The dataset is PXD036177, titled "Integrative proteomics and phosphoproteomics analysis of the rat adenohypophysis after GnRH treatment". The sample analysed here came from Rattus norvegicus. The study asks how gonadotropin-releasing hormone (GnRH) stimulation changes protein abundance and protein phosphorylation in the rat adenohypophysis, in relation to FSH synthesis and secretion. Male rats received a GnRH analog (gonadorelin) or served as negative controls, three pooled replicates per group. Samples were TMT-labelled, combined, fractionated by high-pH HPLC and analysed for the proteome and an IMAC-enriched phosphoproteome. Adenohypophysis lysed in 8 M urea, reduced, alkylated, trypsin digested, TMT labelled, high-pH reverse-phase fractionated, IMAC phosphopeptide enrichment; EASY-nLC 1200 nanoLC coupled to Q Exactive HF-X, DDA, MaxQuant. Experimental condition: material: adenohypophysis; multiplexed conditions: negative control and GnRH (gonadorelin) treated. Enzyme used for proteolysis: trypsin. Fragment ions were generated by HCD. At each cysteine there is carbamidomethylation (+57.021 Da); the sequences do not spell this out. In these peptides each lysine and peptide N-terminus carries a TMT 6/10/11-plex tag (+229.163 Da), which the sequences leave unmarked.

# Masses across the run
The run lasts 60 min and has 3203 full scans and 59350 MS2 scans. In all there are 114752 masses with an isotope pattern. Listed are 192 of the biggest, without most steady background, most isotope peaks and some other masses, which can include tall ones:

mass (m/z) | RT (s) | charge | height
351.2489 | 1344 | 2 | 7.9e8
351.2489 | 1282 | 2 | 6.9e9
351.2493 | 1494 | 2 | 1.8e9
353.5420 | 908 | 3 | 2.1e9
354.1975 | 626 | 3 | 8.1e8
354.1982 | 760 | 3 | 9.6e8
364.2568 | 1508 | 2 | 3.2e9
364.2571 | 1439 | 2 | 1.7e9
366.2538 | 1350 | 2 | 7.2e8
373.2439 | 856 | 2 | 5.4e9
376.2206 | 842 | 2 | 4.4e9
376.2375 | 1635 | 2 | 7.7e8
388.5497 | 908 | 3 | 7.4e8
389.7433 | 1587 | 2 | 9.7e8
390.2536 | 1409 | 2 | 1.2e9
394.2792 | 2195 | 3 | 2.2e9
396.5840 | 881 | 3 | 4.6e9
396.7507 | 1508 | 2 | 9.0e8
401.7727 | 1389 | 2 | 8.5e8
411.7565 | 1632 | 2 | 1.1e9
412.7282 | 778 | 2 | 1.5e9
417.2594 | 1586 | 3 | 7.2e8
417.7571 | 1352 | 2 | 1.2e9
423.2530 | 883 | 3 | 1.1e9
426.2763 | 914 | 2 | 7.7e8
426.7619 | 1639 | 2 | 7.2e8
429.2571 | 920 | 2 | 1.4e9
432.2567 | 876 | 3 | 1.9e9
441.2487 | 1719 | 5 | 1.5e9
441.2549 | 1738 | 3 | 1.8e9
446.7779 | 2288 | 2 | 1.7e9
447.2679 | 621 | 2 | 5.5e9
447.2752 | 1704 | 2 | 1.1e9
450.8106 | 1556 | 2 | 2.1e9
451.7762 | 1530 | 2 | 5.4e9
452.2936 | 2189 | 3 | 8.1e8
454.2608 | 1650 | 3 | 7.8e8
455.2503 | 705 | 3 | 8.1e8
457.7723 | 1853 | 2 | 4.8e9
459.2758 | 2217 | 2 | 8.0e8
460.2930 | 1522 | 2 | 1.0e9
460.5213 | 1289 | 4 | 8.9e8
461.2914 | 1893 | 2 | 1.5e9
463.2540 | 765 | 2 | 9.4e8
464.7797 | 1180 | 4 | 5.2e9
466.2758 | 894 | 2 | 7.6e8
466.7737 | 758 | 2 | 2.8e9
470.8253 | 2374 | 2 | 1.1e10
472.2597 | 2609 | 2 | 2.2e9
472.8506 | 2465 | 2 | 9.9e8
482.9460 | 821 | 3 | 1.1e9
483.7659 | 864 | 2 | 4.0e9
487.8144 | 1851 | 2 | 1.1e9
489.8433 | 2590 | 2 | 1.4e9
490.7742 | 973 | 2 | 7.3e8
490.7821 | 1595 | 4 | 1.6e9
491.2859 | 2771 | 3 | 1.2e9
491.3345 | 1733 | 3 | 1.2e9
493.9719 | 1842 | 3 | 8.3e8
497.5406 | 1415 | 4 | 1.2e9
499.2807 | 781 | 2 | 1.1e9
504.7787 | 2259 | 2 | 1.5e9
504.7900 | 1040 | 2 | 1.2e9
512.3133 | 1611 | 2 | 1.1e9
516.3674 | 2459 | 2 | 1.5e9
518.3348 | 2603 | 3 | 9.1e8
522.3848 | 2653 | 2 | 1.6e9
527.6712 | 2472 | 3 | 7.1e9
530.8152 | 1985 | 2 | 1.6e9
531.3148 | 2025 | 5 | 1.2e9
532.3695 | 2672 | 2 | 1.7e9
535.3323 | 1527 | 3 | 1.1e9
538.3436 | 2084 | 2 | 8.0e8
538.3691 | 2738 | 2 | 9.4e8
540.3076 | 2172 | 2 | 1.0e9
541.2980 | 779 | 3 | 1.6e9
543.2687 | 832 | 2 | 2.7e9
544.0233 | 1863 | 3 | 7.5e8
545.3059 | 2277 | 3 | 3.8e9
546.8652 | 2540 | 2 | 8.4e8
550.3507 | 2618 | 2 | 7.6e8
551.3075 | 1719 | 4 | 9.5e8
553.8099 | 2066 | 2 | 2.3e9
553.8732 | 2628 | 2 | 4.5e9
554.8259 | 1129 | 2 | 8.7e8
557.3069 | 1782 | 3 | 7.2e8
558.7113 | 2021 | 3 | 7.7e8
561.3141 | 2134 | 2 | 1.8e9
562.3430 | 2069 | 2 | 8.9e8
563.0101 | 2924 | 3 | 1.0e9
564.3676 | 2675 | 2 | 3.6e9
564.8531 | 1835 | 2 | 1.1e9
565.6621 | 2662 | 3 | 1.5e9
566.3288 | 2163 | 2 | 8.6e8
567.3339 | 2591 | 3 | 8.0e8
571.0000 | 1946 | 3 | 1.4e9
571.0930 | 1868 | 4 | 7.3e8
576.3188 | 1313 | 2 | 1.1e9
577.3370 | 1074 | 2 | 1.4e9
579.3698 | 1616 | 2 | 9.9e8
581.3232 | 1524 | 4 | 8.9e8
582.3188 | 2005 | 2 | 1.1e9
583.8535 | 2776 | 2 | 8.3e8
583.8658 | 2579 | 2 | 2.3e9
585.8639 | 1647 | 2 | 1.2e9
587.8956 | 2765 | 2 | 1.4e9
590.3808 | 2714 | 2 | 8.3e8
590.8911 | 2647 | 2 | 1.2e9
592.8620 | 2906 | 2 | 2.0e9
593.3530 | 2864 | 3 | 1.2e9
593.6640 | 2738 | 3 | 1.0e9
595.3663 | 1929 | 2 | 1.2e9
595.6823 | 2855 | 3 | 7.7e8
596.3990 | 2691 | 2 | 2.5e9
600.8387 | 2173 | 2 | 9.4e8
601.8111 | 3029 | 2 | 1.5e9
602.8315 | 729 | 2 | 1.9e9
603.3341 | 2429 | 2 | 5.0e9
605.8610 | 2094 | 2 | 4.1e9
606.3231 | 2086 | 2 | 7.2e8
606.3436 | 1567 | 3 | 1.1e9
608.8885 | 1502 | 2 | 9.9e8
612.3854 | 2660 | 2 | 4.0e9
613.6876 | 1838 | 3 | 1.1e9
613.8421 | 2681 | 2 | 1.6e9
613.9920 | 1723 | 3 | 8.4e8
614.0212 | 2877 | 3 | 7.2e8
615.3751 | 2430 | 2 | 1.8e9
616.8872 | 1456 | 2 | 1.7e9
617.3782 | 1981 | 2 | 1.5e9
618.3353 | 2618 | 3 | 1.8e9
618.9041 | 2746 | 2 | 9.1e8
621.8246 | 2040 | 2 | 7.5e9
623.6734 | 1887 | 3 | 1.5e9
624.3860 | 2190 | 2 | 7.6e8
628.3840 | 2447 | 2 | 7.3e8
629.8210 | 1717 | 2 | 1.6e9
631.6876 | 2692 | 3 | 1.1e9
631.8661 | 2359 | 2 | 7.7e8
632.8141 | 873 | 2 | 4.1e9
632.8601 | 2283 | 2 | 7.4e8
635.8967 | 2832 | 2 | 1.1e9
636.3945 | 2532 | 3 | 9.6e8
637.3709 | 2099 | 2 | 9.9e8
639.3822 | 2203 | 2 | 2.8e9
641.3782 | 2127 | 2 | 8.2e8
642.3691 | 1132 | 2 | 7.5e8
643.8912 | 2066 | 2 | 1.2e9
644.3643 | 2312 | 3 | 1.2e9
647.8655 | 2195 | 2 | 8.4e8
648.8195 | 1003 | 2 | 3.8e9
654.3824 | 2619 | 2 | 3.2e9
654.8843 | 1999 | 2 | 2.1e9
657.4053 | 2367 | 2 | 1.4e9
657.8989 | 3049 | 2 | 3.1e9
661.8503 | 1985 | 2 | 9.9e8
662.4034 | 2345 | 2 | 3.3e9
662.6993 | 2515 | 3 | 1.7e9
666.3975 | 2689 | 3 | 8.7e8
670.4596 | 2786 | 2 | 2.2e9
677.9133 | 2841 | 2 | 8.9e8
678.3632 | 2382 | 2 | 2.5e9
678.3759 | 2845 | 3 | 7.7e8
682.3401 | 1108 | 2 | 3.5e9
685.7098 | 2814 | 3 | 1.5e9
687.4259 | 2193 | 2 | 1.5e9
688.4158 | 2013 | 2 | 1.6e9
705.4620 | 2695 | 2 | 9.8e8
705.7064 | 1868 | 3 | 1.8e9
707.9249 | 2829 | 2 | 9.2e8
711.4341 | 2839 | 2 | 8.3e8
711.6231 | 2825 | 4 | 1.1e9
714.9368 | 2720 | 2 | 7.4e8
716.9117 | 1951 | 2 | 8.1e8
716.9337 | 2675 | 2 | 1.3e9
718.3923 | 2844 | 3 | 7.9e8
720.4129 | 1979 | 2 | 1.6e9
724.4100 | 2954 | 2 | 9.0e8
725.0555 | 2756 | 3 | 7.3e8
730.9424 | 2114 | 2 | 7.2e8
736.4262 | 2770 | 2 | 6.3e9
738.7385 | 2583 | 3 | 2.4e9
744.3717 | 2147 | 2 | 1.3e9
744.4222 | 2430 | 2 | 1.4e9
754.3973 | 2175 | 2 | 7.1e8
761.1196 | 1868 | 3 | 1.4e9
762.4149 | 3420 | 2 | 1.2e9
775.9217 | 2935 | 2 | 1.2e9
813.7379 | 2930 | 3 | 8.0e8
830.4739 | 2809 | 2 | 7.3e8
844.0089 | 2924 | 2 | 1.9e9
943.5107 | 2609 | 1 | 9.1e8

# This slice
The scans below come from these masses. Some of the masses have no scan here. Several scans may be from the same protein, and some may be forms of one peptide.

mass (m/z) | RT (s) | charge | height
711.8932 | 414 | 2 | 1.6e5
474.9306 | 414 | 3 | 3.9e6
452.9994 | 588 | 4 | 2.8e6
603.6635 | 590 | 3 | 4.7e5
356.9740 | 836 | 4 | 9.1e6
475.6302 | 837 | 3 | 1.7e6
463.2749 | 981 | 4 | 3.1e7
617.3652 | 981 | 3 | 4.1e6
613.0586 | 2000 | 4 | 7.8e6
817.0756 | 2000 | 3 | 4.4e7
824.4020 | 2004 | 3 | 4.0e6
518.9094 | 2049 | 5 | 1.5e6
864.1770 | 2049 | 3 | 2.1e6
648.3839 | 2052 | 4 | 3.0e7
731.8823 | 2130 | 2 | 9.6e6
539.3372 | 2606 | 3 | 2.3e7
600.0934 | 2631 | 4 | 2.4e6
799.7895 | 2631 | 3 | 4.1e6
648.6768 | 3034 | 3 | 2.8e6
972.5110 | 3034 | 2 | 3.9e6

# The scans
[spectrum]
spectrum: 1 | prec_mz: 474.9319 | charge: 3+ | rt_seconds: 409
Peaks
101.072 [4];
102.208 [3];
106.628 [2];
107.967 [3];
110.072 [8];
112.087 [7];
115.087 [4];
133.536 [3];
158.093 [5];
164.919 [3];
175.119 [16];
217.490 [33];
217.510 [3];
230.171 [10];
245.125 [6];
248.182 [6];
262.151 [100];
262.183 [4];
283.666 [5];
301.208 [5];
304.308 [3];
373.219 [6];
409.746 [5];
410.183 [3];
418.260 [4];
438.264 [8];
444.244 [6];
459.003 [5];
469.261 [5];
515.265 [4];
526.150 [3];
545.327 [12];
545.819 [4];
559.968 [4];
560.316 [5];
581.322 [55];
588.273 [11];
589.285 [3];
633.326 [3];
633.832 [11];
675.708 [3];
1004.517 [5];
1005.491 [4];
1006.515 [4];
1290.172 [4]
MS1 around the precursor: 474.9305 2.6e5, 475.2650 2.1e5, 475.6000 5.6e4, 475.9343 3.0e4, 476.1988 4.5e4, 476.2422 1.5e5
Assignments: 175.119 y1 | 262.151 y2 | 588.273 y5 | 301.208 b1 | 438.264 b2 | 283.666 b3++ | 418.260 b5++ | 581.322 b8++ | 158.093 y1-NH3 | 245.125 y2-NH3 | 409.746 b5-NH3++ | 101.072 imm Q | 110.072 imm H | 112.087 imm R-NH3 | 230.171 intact tag
Candidates:
- AHQLRPNDSR (confidence 0.85)
- something unlisted (confidence 0.15)

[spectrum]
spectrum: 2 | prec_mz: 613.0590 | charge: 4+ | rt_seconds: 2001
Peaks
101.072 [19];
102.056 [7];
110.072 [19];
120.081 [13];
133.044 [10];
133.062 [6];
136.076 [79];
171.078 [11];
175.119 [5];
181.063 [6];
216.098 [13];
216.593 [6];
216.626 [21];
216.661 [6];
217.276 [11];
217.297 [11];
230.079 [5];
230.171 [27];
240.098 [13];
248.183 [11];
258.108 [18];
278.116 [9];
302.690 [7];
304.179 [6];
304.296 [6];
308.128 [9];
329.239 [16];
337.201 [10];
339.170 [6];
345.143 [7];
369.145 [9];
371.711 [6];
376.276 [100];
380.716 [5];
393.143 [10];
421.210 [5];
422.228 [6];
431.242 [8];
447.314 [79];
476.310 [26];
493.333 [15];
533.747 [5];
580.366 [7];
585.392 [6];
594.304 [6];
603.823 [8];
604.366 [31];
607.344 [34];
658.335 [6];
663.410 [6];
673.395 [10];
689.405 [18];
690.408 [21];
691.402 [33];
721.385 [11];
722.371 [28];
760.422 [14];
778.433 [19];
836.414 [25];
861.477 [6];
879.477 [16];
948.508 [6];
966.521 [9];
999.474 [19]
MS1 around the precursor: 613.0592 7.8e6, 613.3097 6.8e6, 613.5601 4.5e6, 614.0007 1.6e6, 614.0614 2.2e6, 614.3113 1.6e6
Assignments: 376.276 y1 | 447.314 y2 | 607.344 y3 | 304.179 y3++ | 722.371 y4 | 836.414 y5 | 999.474 y6 | 329.239 b1 | 476.310 b2 | 604.366 b3 | 691.402 b4 | 778.433 b5 | 879.477 b6 | 966.521 b7 | 673.395 b4-H2O | 760.422 b5-H2O | 861.477 b6-H2O | 948.508 b7-H2O | 216.098 internal QS | 230.079 internal ND | 240.098 internal QE-H2O | 258.108 internal QE | 278.116 internal YN | 345.143 internal SQE | 393.143 internal YND | 101.072 imm Q | 102.056 imm E | 120.081 imm F | 133.044 imm C(cam) | 136.076 imm Y | 230.171 intact tag
Candidates:
- VFQSSTSQEQVYNDCAK (confidence 0.99)

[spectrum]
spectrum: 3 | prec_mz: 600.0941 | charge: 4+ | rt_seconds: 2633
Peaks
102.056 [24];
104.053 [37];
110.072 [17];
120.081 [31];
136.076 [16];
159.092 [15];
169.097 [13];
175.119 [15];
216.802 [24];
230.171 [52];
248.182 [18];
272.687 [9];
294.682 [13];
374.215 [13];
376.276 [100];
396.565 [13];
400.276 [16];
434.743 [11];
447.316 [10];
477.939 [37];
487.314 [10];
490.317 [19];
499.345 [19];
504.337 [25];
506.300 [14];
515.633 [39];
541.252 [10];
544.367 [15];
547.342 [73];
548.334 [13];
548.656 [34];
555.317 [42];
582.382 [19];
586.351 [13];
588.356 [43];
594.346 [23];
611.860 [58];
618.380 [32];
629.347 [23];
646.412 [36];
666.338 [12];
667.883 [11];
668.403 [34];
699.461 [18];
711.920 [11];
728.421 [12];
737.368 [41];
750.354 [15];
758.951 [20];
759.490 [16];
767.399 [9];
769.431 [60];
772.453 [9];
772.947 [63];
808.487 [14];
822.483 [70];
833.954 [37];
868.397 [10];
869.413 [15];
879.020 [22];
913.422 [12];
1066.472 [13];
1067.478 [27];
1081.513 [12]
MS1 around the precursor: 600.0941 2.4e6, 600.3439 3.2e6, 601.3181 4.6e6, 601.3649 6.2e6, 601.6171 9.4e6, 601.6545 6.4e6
Assignments: 376.276 y1 | 504.337 y2 | 618.380 y3 | 555.317 b5++ | 611.860 b6++ | 668.403 b7++ | 711.920 b8++ | 769.431 b9++ | 833.954 b10++ | 487.314 y2-NH3 | 102.056 imm E | 136.076 imm Y | 230.171 intact tag
Candidates:
- TKEYELLSDELNQK (confidence 0.99)

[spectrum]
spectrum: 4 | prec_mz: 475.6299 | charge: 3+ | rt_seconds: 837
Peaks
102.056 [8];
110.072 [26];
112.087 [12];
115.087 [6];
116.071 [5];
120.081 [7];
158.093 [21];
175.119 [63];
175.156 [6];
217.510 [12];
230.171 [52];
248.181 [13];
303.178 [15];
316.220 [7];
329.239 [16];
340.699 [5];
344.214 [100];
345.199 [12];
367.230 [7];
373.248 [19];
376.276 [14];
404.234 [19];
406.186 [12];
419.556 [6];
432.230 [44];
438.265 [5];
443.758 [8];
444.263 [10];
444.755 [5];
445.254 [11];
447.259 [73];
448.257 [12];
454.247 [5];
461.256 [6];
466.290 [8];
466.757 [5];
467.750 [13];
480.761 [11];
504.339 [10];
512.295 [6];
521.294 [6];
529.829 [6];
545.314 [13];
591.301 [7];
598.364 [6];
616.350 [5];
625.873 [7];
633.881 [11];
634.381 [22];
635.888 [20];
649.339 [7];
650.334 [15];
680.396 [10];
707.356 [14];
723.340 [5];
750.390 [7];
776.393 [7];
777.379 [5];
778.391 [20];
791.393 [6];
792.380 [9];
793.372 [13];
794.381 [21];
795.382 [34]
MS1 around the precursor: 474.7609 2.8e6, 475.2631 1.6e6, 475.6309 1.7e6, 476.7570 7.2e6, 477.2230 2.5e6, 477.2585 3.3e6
Assignments: 175.119 y1 | 373.248 y4++ | 529.829 y7++ | 367.230 b1 | 438.265 b2 | 680.396 b4 | 340.699 b4++ | 447.259 b6++ | 158.093 y1-NH3 | 102.056 imm E | 110.072 imm H | 112.087 imm R-NH3 | 230.171 intact tag
Candidates:
- HAIEVNKR (confidence 0.90)

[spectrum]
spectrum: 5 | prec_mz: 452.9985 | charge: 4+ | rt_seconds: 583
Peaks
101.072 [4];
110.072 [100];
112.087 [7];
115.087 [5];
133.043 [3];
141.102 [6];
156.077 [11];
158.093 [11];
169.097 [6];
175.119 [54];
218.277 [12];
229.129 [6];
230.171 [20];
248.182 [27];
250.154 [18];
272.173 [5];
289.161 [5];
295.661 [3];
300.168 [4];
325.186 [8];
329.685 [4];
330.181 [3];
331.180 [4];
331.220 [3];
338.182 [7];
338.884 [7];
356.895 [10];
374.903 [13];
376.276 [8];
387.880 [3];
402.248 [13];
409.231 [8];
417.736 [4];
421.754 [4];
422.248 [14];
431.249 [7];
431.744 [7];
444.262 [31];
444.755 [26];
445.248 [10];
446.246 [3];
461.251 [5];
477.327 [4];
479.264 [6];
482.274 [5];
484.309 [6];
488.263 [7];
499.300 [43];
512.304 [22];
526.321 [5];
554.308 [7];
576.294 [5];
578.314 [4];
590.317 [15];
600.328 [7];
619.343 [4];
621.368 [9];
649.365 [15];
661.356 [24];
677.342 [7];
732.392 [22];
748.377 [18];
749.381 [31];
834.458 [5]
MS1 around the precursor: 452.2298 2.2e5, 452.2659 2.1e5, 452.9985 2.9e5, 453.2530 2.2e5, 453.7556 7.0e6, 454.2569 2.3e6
Assignments: 175.119 y1 | 402.248 y4 | 499.300 y5 | 250.154 y5++ | 834.458 y8 | 417.736 y8++ | 461.251 y9++ | 512.304 b3 | 649.365 b4 | 325.186 b4++ | 409.231 b6++ | 444.755 b7++ | 488.263 b8++ | 158.093 y1-NH3 | 482.274 y5-NH3 | 479.264 b8-H2O++ | 578.314 b10-H2O++ | 484.309 a3 | 621.368 a4 | 141.102 internal PA-CO | 169.097 internal PA | 101.072 imm Q | 110.072 imm H | 112.087 imm R-NH3 | 230.171 intact tag
Candidates:
- PGQHPAASPTHPGAVR (confidence 0.99)

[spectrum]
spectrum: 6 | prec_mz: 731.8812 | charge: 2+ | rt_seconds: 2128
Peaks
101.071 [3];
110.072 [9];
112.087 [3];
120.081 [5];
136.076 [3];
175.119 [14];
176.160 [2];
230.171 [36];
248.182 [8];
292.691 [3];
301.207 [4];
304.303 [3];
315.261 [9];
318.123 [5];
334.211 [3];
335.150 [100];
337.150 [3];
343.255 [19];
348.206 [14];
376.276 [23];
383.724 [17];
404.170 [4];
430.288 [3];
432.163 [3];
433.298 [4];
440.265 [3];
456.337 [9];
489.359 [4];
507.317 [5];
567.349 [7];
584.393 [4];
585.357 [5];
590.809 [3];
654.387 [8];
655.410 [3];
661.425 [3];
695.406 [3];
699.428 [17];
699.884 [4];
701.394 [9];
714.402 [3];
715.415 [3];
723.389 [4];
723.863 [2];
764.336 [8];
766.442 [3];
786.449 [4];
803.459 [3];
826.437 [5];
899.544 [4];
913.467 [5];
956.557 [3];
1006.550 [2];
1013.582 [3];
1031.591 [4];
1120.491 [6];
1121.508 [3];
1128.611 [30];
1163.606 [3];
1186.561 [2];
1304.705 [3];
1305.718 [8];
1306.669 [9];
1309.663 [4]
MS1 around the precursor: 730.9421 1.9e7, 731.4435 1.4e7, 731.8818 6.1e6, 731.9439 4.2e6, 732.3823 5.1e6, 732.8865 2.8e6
Assignments: 175.119 y1 | 335.150 y2 | 764.336 y7 | 1120.491 y10 | 343.255 b1 | 456.337 b2 | 584.393 b3 | 699.428 b4 | 786.449 b5 | 899.544 b6 | 956.557 b7 | 1013.582 b8 | 1128.611 b9 | 318.123 y2-NH3 | 432.163 y3-H2O | 315.261 a1 | 101.071 imm Q | 112.087 imm R-NH3 | 230.171 intact tag
Candidates:
- ILQDSLGGN(deam)CR (confidence 0.99)

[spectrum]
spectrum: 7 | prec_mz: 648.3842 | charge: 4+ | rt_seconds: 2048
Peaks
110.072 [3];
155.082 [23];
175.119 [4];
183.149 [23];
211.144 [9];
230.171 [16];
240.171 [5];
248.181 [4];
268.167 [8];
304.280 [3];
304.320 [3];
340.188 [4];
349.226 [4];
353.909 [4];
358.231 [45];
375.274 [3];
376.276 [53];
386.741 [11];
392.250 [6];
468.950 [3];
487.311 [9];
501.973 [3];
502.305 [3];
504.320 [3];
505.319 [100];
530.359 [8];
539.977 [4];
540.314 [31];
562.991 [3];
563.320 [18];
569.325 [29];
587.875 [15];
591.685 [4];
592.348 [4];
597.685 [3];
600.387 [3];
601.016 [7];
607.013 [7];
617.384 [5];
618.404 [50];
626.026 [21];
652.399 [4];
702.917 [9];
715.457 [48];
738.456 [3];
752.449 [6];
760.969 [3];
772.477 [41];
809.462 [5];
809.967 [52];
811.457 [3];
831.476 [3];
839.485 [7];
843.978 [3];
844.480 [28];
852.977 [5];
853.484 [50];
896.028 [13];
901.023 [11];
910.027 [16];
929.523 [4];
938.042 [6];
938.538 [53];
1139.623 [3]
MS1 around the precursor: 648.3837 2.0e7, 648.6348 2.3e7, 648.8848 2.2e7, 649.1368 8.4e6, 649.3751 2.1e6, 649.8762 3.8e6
Assignments: 376.276 y1 | 505.319 y2 | 618.404 y3 | 715.457 y4 | 358.231 y4++ | 772.477 y5 | 386.741 y5++ | 530.359 b3++ | 353.909 b3+++ | 587.875 b4++ | 392.250 b4+++ | 652.399 b5++ | 702.917 b6++ | 468.950 b6+++ | 752.449 b7++ | 501.973 b7+++ | 809.967 b8++ | 540.314 b8+++ | 853.484 b9++ | 569.325 b9+++ | 910.027 b10++ | 607.013 b10+++ | 938.538 b11++ | 626.026 b11+++ | 487.311 y2-H2O | 600.387 y3-H2O | 349.226 y4-H2O++ | 844.480 b9-H2O++ | 901.023 b10-H2O++ | 929.523 b11-H2O++ | 155.082 internal GP | 183.149 internal PL-CO | 211.144 internal PL | 268.167 internal LGP | 340.188 internal PLE | 230.171 intact tag | 502.305 b7+++ M+1
Candidates:
- KKDDETVDSLGPLEK (confidence 0.99)

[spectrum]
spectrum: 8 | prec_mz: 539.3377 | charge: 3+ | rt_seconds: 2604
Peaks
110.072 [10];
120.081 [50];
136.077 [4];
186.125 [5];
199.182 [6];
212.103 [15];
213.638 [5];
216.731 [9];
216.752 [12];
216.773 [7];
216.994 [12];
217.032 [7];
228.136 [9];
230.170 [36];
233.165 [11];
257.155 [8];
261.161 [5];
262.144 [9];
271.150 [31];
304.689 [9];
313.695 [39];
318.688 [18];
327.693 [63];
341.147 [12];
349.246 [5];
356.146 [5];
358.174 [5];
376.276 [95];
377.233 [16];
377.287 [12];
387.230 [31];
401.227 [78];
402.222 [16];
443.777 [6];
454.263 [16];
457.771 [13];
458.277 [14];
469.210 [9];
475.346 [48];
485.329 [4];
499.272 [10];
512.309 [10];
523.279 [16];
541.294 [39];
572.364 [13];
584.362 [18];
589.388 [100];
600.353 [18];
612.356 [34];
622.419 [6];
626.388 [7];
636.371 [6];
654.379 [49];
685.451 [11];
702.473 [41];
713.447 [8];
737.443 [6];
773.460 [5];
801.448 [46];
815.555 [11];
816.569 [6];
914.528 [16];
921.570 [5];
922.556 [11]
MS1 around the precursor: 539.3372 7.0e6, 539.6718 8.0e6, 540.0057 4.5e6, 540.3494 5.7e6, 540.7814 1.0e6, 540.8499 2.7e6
Assignments: 376.276 y1 | 475.346 y2 | 589.388 y3 | 702.473 y4 | 815.555 y5 | 454.263 b2 | 541.294 b3 | 271.150 b3++ | 654.379 b4 | 327.693 b4++ | 801.448 b5 | 401.227 b5++ | 914.528 b6 | 457.771 b6++ | 572.364 y3-NH3 | 685.451 y4-NH3 | 523.279 b3-H2O | 262.144 b3-H2O++ | 636.371 b4-H2O | 318.688 b4-H2O++ | 612.356 b9-NH3++ | 228.136 internal IN | 233.165 internal IF-CO | 261.161 internal IF | 110.072 imm H | 120.081 imm F | 230.170 intact tag
Candidates:
- SHSIFLINVK (confidence 0.99)

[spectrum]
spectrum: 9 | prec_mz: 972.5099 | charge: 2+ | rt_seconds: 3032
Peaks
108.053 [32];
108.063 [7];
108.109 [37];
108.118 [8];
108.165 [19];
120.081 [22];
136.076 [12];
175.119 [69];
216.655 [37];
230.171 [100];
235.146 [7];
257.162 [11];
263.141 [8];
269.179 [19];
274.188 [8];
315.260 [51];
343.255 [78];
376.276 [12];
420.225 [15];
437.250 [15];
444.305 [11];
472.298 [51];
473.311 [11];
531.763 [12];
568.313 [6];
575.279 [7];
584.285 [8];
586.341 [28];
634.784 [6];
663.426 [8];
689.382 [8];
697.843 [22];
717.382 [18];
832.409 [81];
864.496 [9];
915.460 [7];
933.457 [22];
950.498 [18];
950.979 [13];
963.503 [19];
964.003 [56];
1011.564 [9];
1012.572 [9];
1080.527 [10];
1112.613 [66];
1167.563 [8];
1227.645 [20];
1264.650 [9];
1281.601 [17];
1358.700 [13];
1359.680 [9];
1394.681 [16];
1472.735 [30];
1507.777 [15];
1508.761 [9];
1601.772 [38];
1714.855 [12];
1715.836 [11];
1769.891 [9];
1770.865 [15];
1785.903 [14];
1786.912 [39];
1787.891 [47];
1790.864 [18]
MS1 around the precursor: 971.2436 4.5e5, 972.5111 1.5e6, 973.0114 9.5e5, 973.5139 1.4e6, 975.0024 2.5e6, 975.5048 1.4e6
Assignments: 175.119 y1 | 274.188 y2 | 437.250 y3 | 663.426 y5 | 864.496 y7 | 1011.564 y8 | 1112.613 y9 | 1227.645 y10 | 1472.735 y12 | 1601.772 y13 | 343.255 b1 | 472.298 b2 | 586.341 b3 | 717.382 b4 | 832.409 b5 | 933.457 b6 | 1080.527 b7 | 1167.563 b8 | 1281.601 b9 | 1394.681 b10 | 1507.777 b11 | 1769.891 b13 | 257.162 y2-NH3 | 420.225 y3-NH3 | 315.260 a1 | 444.305 a2 | 963.503 precursor-H2O++ | 964.003 precursor-NH3++ | 235.146 internal YV-CO | 263.141 internal YV | 120.081 imm F | 136.076 imm Y | 230.171 intact tag | 1012.572 y8 M+1
Candidates:
- IENMDTFSNLLYVR (confidence 0.99)

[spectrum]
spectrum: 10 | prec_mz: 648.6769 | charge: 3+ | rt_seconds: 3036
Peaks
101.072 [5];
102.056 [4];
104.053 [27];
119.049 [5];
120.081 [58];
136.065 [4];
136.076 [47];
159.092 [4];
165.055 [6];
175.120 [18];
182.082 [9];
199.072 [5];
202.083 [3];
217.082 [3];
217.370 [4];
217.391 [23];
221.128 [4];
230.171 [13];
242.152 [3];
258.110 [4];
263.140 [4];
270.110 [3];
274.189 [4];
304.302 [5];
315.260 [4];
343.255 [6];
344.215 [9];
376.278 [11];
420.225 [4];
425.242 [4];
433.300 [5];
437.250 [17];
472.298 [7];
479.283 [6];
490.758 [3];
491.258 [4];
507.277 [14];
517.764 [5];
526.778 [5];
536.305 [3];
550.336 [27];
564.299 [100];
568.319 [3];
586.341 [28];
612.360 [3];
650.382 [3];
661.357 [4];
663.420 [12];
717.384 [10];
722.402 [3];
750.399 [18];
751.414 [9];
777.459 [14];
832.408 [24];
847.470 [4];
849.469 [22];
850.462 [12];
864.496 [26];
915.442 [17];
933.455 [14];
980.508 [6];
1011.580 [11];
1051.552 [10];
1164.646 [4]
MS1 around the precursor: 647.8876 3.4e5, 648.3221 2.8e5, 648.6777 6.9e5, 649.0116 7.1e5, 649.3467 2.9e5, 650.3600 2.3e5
Same neutral mass as scan 9, at another charge and at about the same time. Shared peaks include that scan's b4, b5, b6, y1, y2, y3, y5 and y7.
Assignments: 175.120 y1 | 274.189 y2 | 437.250 y3 | 550.336 y4 | 663.420 y5 | 777.459 y6 | 864.496 y7 | 343.255 b1 | 472.298 b2 | 586.341 b3 | 717.384 b4 | 832.408 b5 | 933.455 b6 | 420.225 y3-NH3 | 847.470 y7-NH3 | 915.442 b6-H2O | 315.260 a1 | 199.072 internal DT-H2O | 202.083 internal SN | 217.082 internal DT | 263.140 internal YV | 102.056 imm E | 104.053 imm M | 120.081 imm F | 136.076 imm Y | 230.171 intact tag
Candidates:
- IENMDTFSNLLYVR (confidence 0.99)

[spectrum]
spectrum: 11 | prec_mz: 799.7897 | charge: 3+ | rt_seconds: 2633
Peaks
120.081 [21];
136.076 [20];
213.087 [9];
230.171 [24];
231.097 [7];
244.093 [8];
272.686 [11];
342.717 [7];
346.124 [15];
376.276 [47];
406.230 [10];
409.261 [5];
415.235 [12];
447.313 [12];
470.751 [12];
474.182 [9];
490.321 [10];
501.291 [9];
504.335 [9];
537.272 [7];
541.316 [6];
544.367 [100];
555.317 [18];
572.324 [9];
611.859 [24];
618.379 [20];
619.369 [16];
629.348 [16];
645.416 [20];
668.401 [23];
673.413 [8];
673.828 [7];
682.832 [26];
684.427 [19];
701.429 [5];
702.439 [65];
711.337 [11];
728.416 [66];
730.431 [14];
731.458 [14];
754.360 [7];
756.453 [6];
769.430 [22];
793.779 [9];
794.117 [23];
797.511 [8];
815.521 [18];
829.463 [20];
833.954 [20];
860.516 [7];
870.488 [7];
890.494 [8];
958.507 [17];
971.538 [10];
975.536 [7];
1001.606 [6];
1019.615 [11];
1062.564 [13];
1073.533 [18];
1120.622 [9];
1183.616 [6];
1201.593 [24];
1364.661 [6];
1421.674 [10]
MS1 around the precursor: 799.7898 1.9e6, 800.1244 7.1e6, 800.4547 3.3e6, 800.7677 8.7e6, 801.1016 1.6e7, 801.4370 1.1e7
Same neutral mass as scan 3, at another charge and at about the same time. Recurring here: scan 3's b5++, b6++, b7++, b9++, b10++, y1, y2 and y3.
Assignments: 376.276 y1 | 504.335 y2 | 618.379 y3 | 731.458 y4 | 975.536 y6 | 1062.564 y7 | 409.261 b3++ | 555.317 b5++ | 611.859 b6++ | 668.401 b7++ | 769.430 b9++ | 833.954 b10++ | 890.494 b11++ | 958.507 y6-NH3 | 793.779 precursor-H2O+++ | 794.117 precursor-NH3+++ | 136.076 imm Y | 230.171 intact tag
Candidates:
- TKEYELLSDELNQK (confidence 0.99)

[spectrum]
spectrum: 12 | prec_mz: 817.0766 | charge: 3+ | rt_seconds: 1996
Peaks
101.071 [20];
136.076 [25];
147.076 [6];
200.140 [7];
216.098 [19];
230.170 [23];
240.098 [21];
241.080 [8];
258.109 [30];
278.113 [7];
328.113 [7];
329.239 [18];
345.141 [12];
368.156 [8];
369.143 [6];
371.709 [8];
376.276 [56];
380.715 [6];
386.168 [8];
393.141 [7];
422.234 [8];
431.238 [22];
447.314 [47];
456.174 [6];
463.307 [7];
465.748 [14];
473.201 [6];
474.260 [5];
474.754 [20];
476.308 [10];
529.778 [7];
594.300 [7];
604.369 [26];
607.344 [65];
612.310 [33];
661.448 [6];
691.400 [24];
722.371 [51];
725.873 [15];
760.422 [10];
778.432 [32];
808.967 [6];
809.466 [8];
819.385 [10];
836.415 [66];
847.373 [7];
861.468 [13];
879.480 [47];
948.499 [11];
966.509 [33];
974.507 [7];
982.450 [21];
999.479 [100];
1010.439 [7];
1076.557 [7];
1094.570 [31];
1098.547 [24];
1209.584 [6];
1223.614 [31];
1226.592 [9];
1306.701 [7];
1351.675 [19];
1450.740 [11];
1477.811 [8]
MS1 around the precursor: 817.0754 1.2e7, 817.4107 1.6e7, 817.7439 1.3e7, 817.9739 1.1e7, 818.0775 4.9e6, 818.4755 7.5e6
The same neutral mass as scan 2, at another charge and at about the same time. Shared peaks include that scan's b6, b7, y1, y2, y3, y4, y5 and y6.
Assignments: 376.276 y1 | 447.314 y2 | 607.344 y3 | 722.371 y4 | 836.415 y5 | 999.479 y6 | 1098.547 y7 | 329.239 b1 | 476.308 b2 | 604.369 b3 | 691.400 b4 | 778.432 b5 | 879.480 b6 | 966.509 b7 | 1094.570 b8 | 1223.614 b9 | 1351.675 b10 | 1450.740 b11 | 819.385 y5-NH3 | 982.450 y6-NH3 | 1209.584 y8-NH3 | 760.422 b5-H2O | 861.468 b6-H2O | 948.499 b7-H2O | 1076.557 b8-H2O | 216.098 internal QS | 240.098 internal QE-H2O | 258.109 internal QE | 278.113 internal YN | 345.141 internal SQE | 368.156 internal QEQ-H2O | 386.168 internal QEQ | 393.141 internal YND | 473.201 internal SQEQ | 101.071 imm Q | 136.076 imm Y | 230.170 intact tag
Candidates:
- VFQSSTSQEQVYNDCAK (confidence 0.99)

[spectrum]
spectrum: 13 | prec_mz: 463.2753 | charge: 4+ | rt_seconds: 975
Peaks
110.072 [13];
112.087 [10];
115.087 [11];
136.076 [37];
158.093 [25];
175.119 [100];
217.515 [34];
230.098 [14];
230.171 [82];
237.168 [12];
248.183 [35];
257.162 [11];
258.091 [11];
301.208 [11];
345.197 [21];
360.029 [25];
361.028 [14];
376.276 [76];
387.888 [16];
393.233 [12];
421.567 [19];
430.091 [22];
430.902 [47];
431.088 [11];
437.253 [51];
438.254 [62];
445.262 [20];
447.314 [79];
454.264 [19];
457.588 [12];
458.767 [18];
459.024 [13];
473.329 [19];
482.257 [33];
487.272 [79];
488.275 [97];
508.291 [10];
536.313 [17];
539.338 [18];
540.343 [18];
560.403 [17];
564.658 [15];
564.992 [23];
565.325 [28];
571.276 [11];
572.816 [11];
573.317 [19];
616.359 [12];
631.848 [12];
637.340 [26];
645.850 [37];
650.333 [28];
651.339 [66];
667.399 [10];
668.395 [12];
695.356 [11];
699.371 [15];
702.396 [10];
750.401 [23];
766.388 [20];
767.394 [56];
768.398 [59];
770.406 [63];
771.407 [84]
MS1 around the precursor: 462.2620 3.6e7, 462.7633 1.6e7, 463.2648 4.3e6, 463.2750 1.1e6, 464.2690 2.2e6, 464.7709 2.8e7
Assignments: 376.276 y1 | 447.314 y2 | 560.403 y3 | 387.888 b5+++ | 645.850 b6++ | 430.902 b6+++ | 702.396 b7++ | 508.291 b4-NH3++ | 572.816 b5-NH3++ | 637.340 b6-NH3++ | 459.024 precursor-NH3++++ | 112.087 imm R-NH3 | 230.171 intact tag
Candidates:
- RKCEEEIAK (confidence 0.90)

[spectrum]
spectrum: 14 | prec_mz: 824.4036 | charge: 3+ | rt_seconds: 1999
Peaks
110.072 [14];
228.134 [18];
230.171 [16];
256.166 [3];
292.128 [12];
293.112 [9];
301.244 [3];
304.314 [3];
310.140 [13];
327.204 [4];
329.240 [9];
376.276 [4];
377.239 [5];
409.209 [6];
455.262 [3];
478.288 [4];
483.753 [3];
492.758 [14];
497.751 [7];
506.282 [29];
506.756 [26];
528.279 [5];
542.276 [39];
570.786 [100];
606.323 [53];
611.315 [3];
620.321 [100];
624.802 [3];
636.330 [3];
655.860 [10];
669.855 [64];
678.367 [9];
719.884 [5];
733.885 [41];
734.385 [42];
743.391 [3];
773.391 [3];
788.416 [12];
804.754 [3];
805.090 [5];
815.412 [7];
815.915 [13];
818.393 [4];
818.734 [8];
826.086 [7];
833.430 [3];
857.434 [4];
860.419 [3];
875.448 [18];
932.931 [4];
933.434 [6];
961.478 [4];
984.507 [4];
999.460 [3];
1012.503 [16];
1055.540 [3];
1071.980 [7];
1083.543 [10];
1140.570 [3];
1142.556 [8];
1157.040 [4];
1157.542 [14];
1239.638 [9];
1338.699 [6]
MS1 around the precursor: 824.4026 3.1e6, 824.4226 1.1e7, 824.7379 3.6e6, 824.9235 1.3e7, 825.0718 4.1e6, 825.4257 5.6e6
Assignments: none
Candidates: no confident match

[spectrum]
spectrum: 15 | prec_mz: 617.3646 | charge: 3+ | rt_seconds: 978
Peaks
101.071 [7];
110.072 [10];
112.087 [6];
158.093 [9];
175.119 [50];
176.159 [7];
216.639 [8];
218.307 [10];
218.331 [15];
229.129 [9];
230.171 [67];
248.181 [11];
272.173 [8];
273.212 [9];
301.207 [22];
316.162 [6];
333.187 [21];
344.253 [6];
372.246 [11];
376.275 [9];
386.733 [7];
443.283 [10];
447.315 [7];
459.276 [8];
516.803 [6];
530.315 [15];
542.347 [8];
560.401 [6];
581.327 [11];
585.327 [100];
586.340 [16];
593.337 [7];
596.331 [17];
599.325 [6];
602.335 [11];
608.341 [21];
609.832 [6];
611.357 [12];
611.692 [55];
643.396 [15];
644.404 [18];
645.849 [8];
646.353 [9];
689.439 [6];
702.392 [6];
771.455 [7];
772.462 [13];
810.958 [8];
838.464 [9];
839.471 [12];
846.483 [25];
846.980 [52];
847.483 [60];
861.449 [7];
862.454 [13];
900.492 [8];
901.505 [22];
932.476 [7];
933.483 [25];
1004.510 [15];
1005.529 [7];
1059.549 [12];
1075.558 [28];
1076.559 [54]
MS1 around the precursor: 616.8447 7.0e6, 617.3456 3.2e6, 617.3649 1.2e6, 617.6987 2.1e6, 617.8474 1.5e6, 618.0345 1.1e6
Same neutral mass as scan 13, at another charge and at about the same time. Shared peaks include scan 13's b6++, b7++, y1, y2 and y3.
Assignments: 376.275 y1 | 447.315 y2 | 560.401 y3 | 689.439 y4 | 516.803 b4++ | 581.327 b5++ | 645.849 b6++ | 702.392 b7++ | 443.283 b3-H2O++ | 611.357 precursor-H2O+++ | 611.692 precursor-NH3+++ | 112.087 imm R-NH3 | 230.171 intact tag | 646.353 b6++ M+1
Candidates:
- RKCEEEIAK (confidence 0.90)
Probable second peptide in the scan: AASAIQESAR/2 at m/z 616.85, with 175.119 y1 | 333.187 y3 | 372.246 b2 | 459.276 b3 | 530.315 b4 | 643.396 b5 | 771.455 b6 | 861.449 y8 | 932.476 y9

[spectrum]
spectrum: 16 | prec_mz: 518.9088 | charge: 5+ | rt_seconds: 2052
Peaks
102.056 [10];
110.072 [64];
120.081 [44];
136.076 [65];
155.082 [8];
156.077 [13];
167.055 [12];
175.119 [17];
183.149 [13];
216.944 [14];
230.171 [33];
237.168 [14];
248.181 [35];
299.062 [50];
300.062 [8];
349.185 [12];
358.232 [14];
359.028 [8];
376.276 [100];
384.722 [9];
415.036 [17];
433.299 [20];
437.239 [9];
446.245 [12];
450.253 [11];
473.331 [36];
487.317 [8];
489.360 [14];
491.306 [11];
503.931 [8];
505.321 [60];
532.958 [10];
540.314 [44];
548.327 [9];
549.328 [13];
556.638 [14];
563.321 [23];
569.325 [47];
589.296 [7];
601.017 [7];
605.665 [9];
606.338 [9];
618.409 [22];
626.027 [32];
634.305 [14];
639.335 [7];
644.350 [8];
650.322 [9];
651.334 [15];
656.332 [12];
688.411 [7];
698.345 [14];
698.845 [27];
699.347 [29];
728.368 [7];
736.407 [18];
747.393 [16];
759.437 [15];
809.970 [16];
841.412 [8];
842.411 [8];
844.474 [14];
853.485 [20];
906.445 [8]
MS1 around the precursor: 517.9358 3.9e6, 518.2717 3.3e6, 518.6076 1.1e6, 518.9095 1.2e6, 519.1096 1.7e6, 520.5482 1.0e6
The same neutral mass as scan 7, in a different charge state and at about the same time. Shared peaks include scan 7's b8+++, b9++, b9+++, b11+++, y1, y2, y3 and y4++.
Assignments: 376.276 y1 | 505.321 y2 | 618.409 y3 | 358.232 y4++ | 809.970 b8++ | 540.314 b8+++ | 853.485 b9++ | 569.325 b9+++ | 626.027 b11+++ | 844.474 b9-H2O++ | 102.056 imm E | 230.171 intact tag
Candidates:
- KKDDETVDSLGPLEK (confidence 0.90)

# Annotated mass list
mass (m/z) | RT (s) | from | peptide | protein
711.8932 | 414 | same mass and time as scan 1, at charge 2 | AHQLRPNDSR | Cdc23
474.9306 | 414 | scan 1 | AHQLRPNDSR | Cdc23
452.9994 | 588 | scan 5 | PGQHPAASPTHPGAVR | Kif5b
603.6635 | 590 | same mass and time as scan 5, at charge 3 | PGQHPAASPTHPGAVR | Kif5b
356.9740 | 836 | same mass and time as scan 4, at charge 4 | HAIEVNKR | Cdc23
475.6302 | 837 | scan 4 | HAIEVNKR | Cdc23
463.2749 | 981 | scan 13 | RKCEEEIAK | Kif5b
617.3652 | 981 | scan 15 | RKCEEEIAK | Kif5b
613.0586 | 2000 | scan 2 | VFQSSTSQEQVYNDCAK | Kif5b
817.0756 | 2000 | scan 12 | VFQSSTSQEQVYNDCAK | Kif5b
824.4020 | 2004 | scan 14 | unassigned | -
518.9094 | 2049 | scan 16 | KKDDETVDSLGPLEK | Cdc23
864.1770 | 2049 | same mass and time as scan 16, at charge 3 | KKDDETVDSLGPLEK | Cdc23
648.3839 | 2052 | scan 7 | KKDDETVDSLGPLEK | Cdc23
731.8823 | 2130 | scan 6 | ILQDSLGGN(deam)CR | Kif5b (or a close relative)
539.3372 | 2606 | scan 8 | SHSIFLINVK | Kif5b
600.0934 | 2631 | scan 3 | TKEYELLSDELNQK | Kif5b
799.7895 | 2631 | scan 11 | TKEYELLSDELNQK | Kif5b
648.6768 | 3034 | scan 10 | IENMDTFSNLLYVR | Cdc23
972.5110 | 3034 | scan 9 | IENMDTFSNLLYVR | Cdc23

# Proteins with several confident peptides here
- Scans 1, 4, 7, 9, 10 and 16: 4 peptides of Cell division cycle 23 (Cdc23, A0A8I6AB31). These scans cover residues 129-143, 297-310, 390-397 and 425-434 of its 597 residues.
- Scans 2, 3, 5, 6, 8, 11, 12, 13 and 15: 6 peptides of Kinesin-1 heavy chain (Kif5b, Q2PQA9). These scans cover residues 51-67, 204-213, 285-295, 419-427, 513-526 and 926-941 of its 963 residues. 1 of the peptides could also come from a close relative.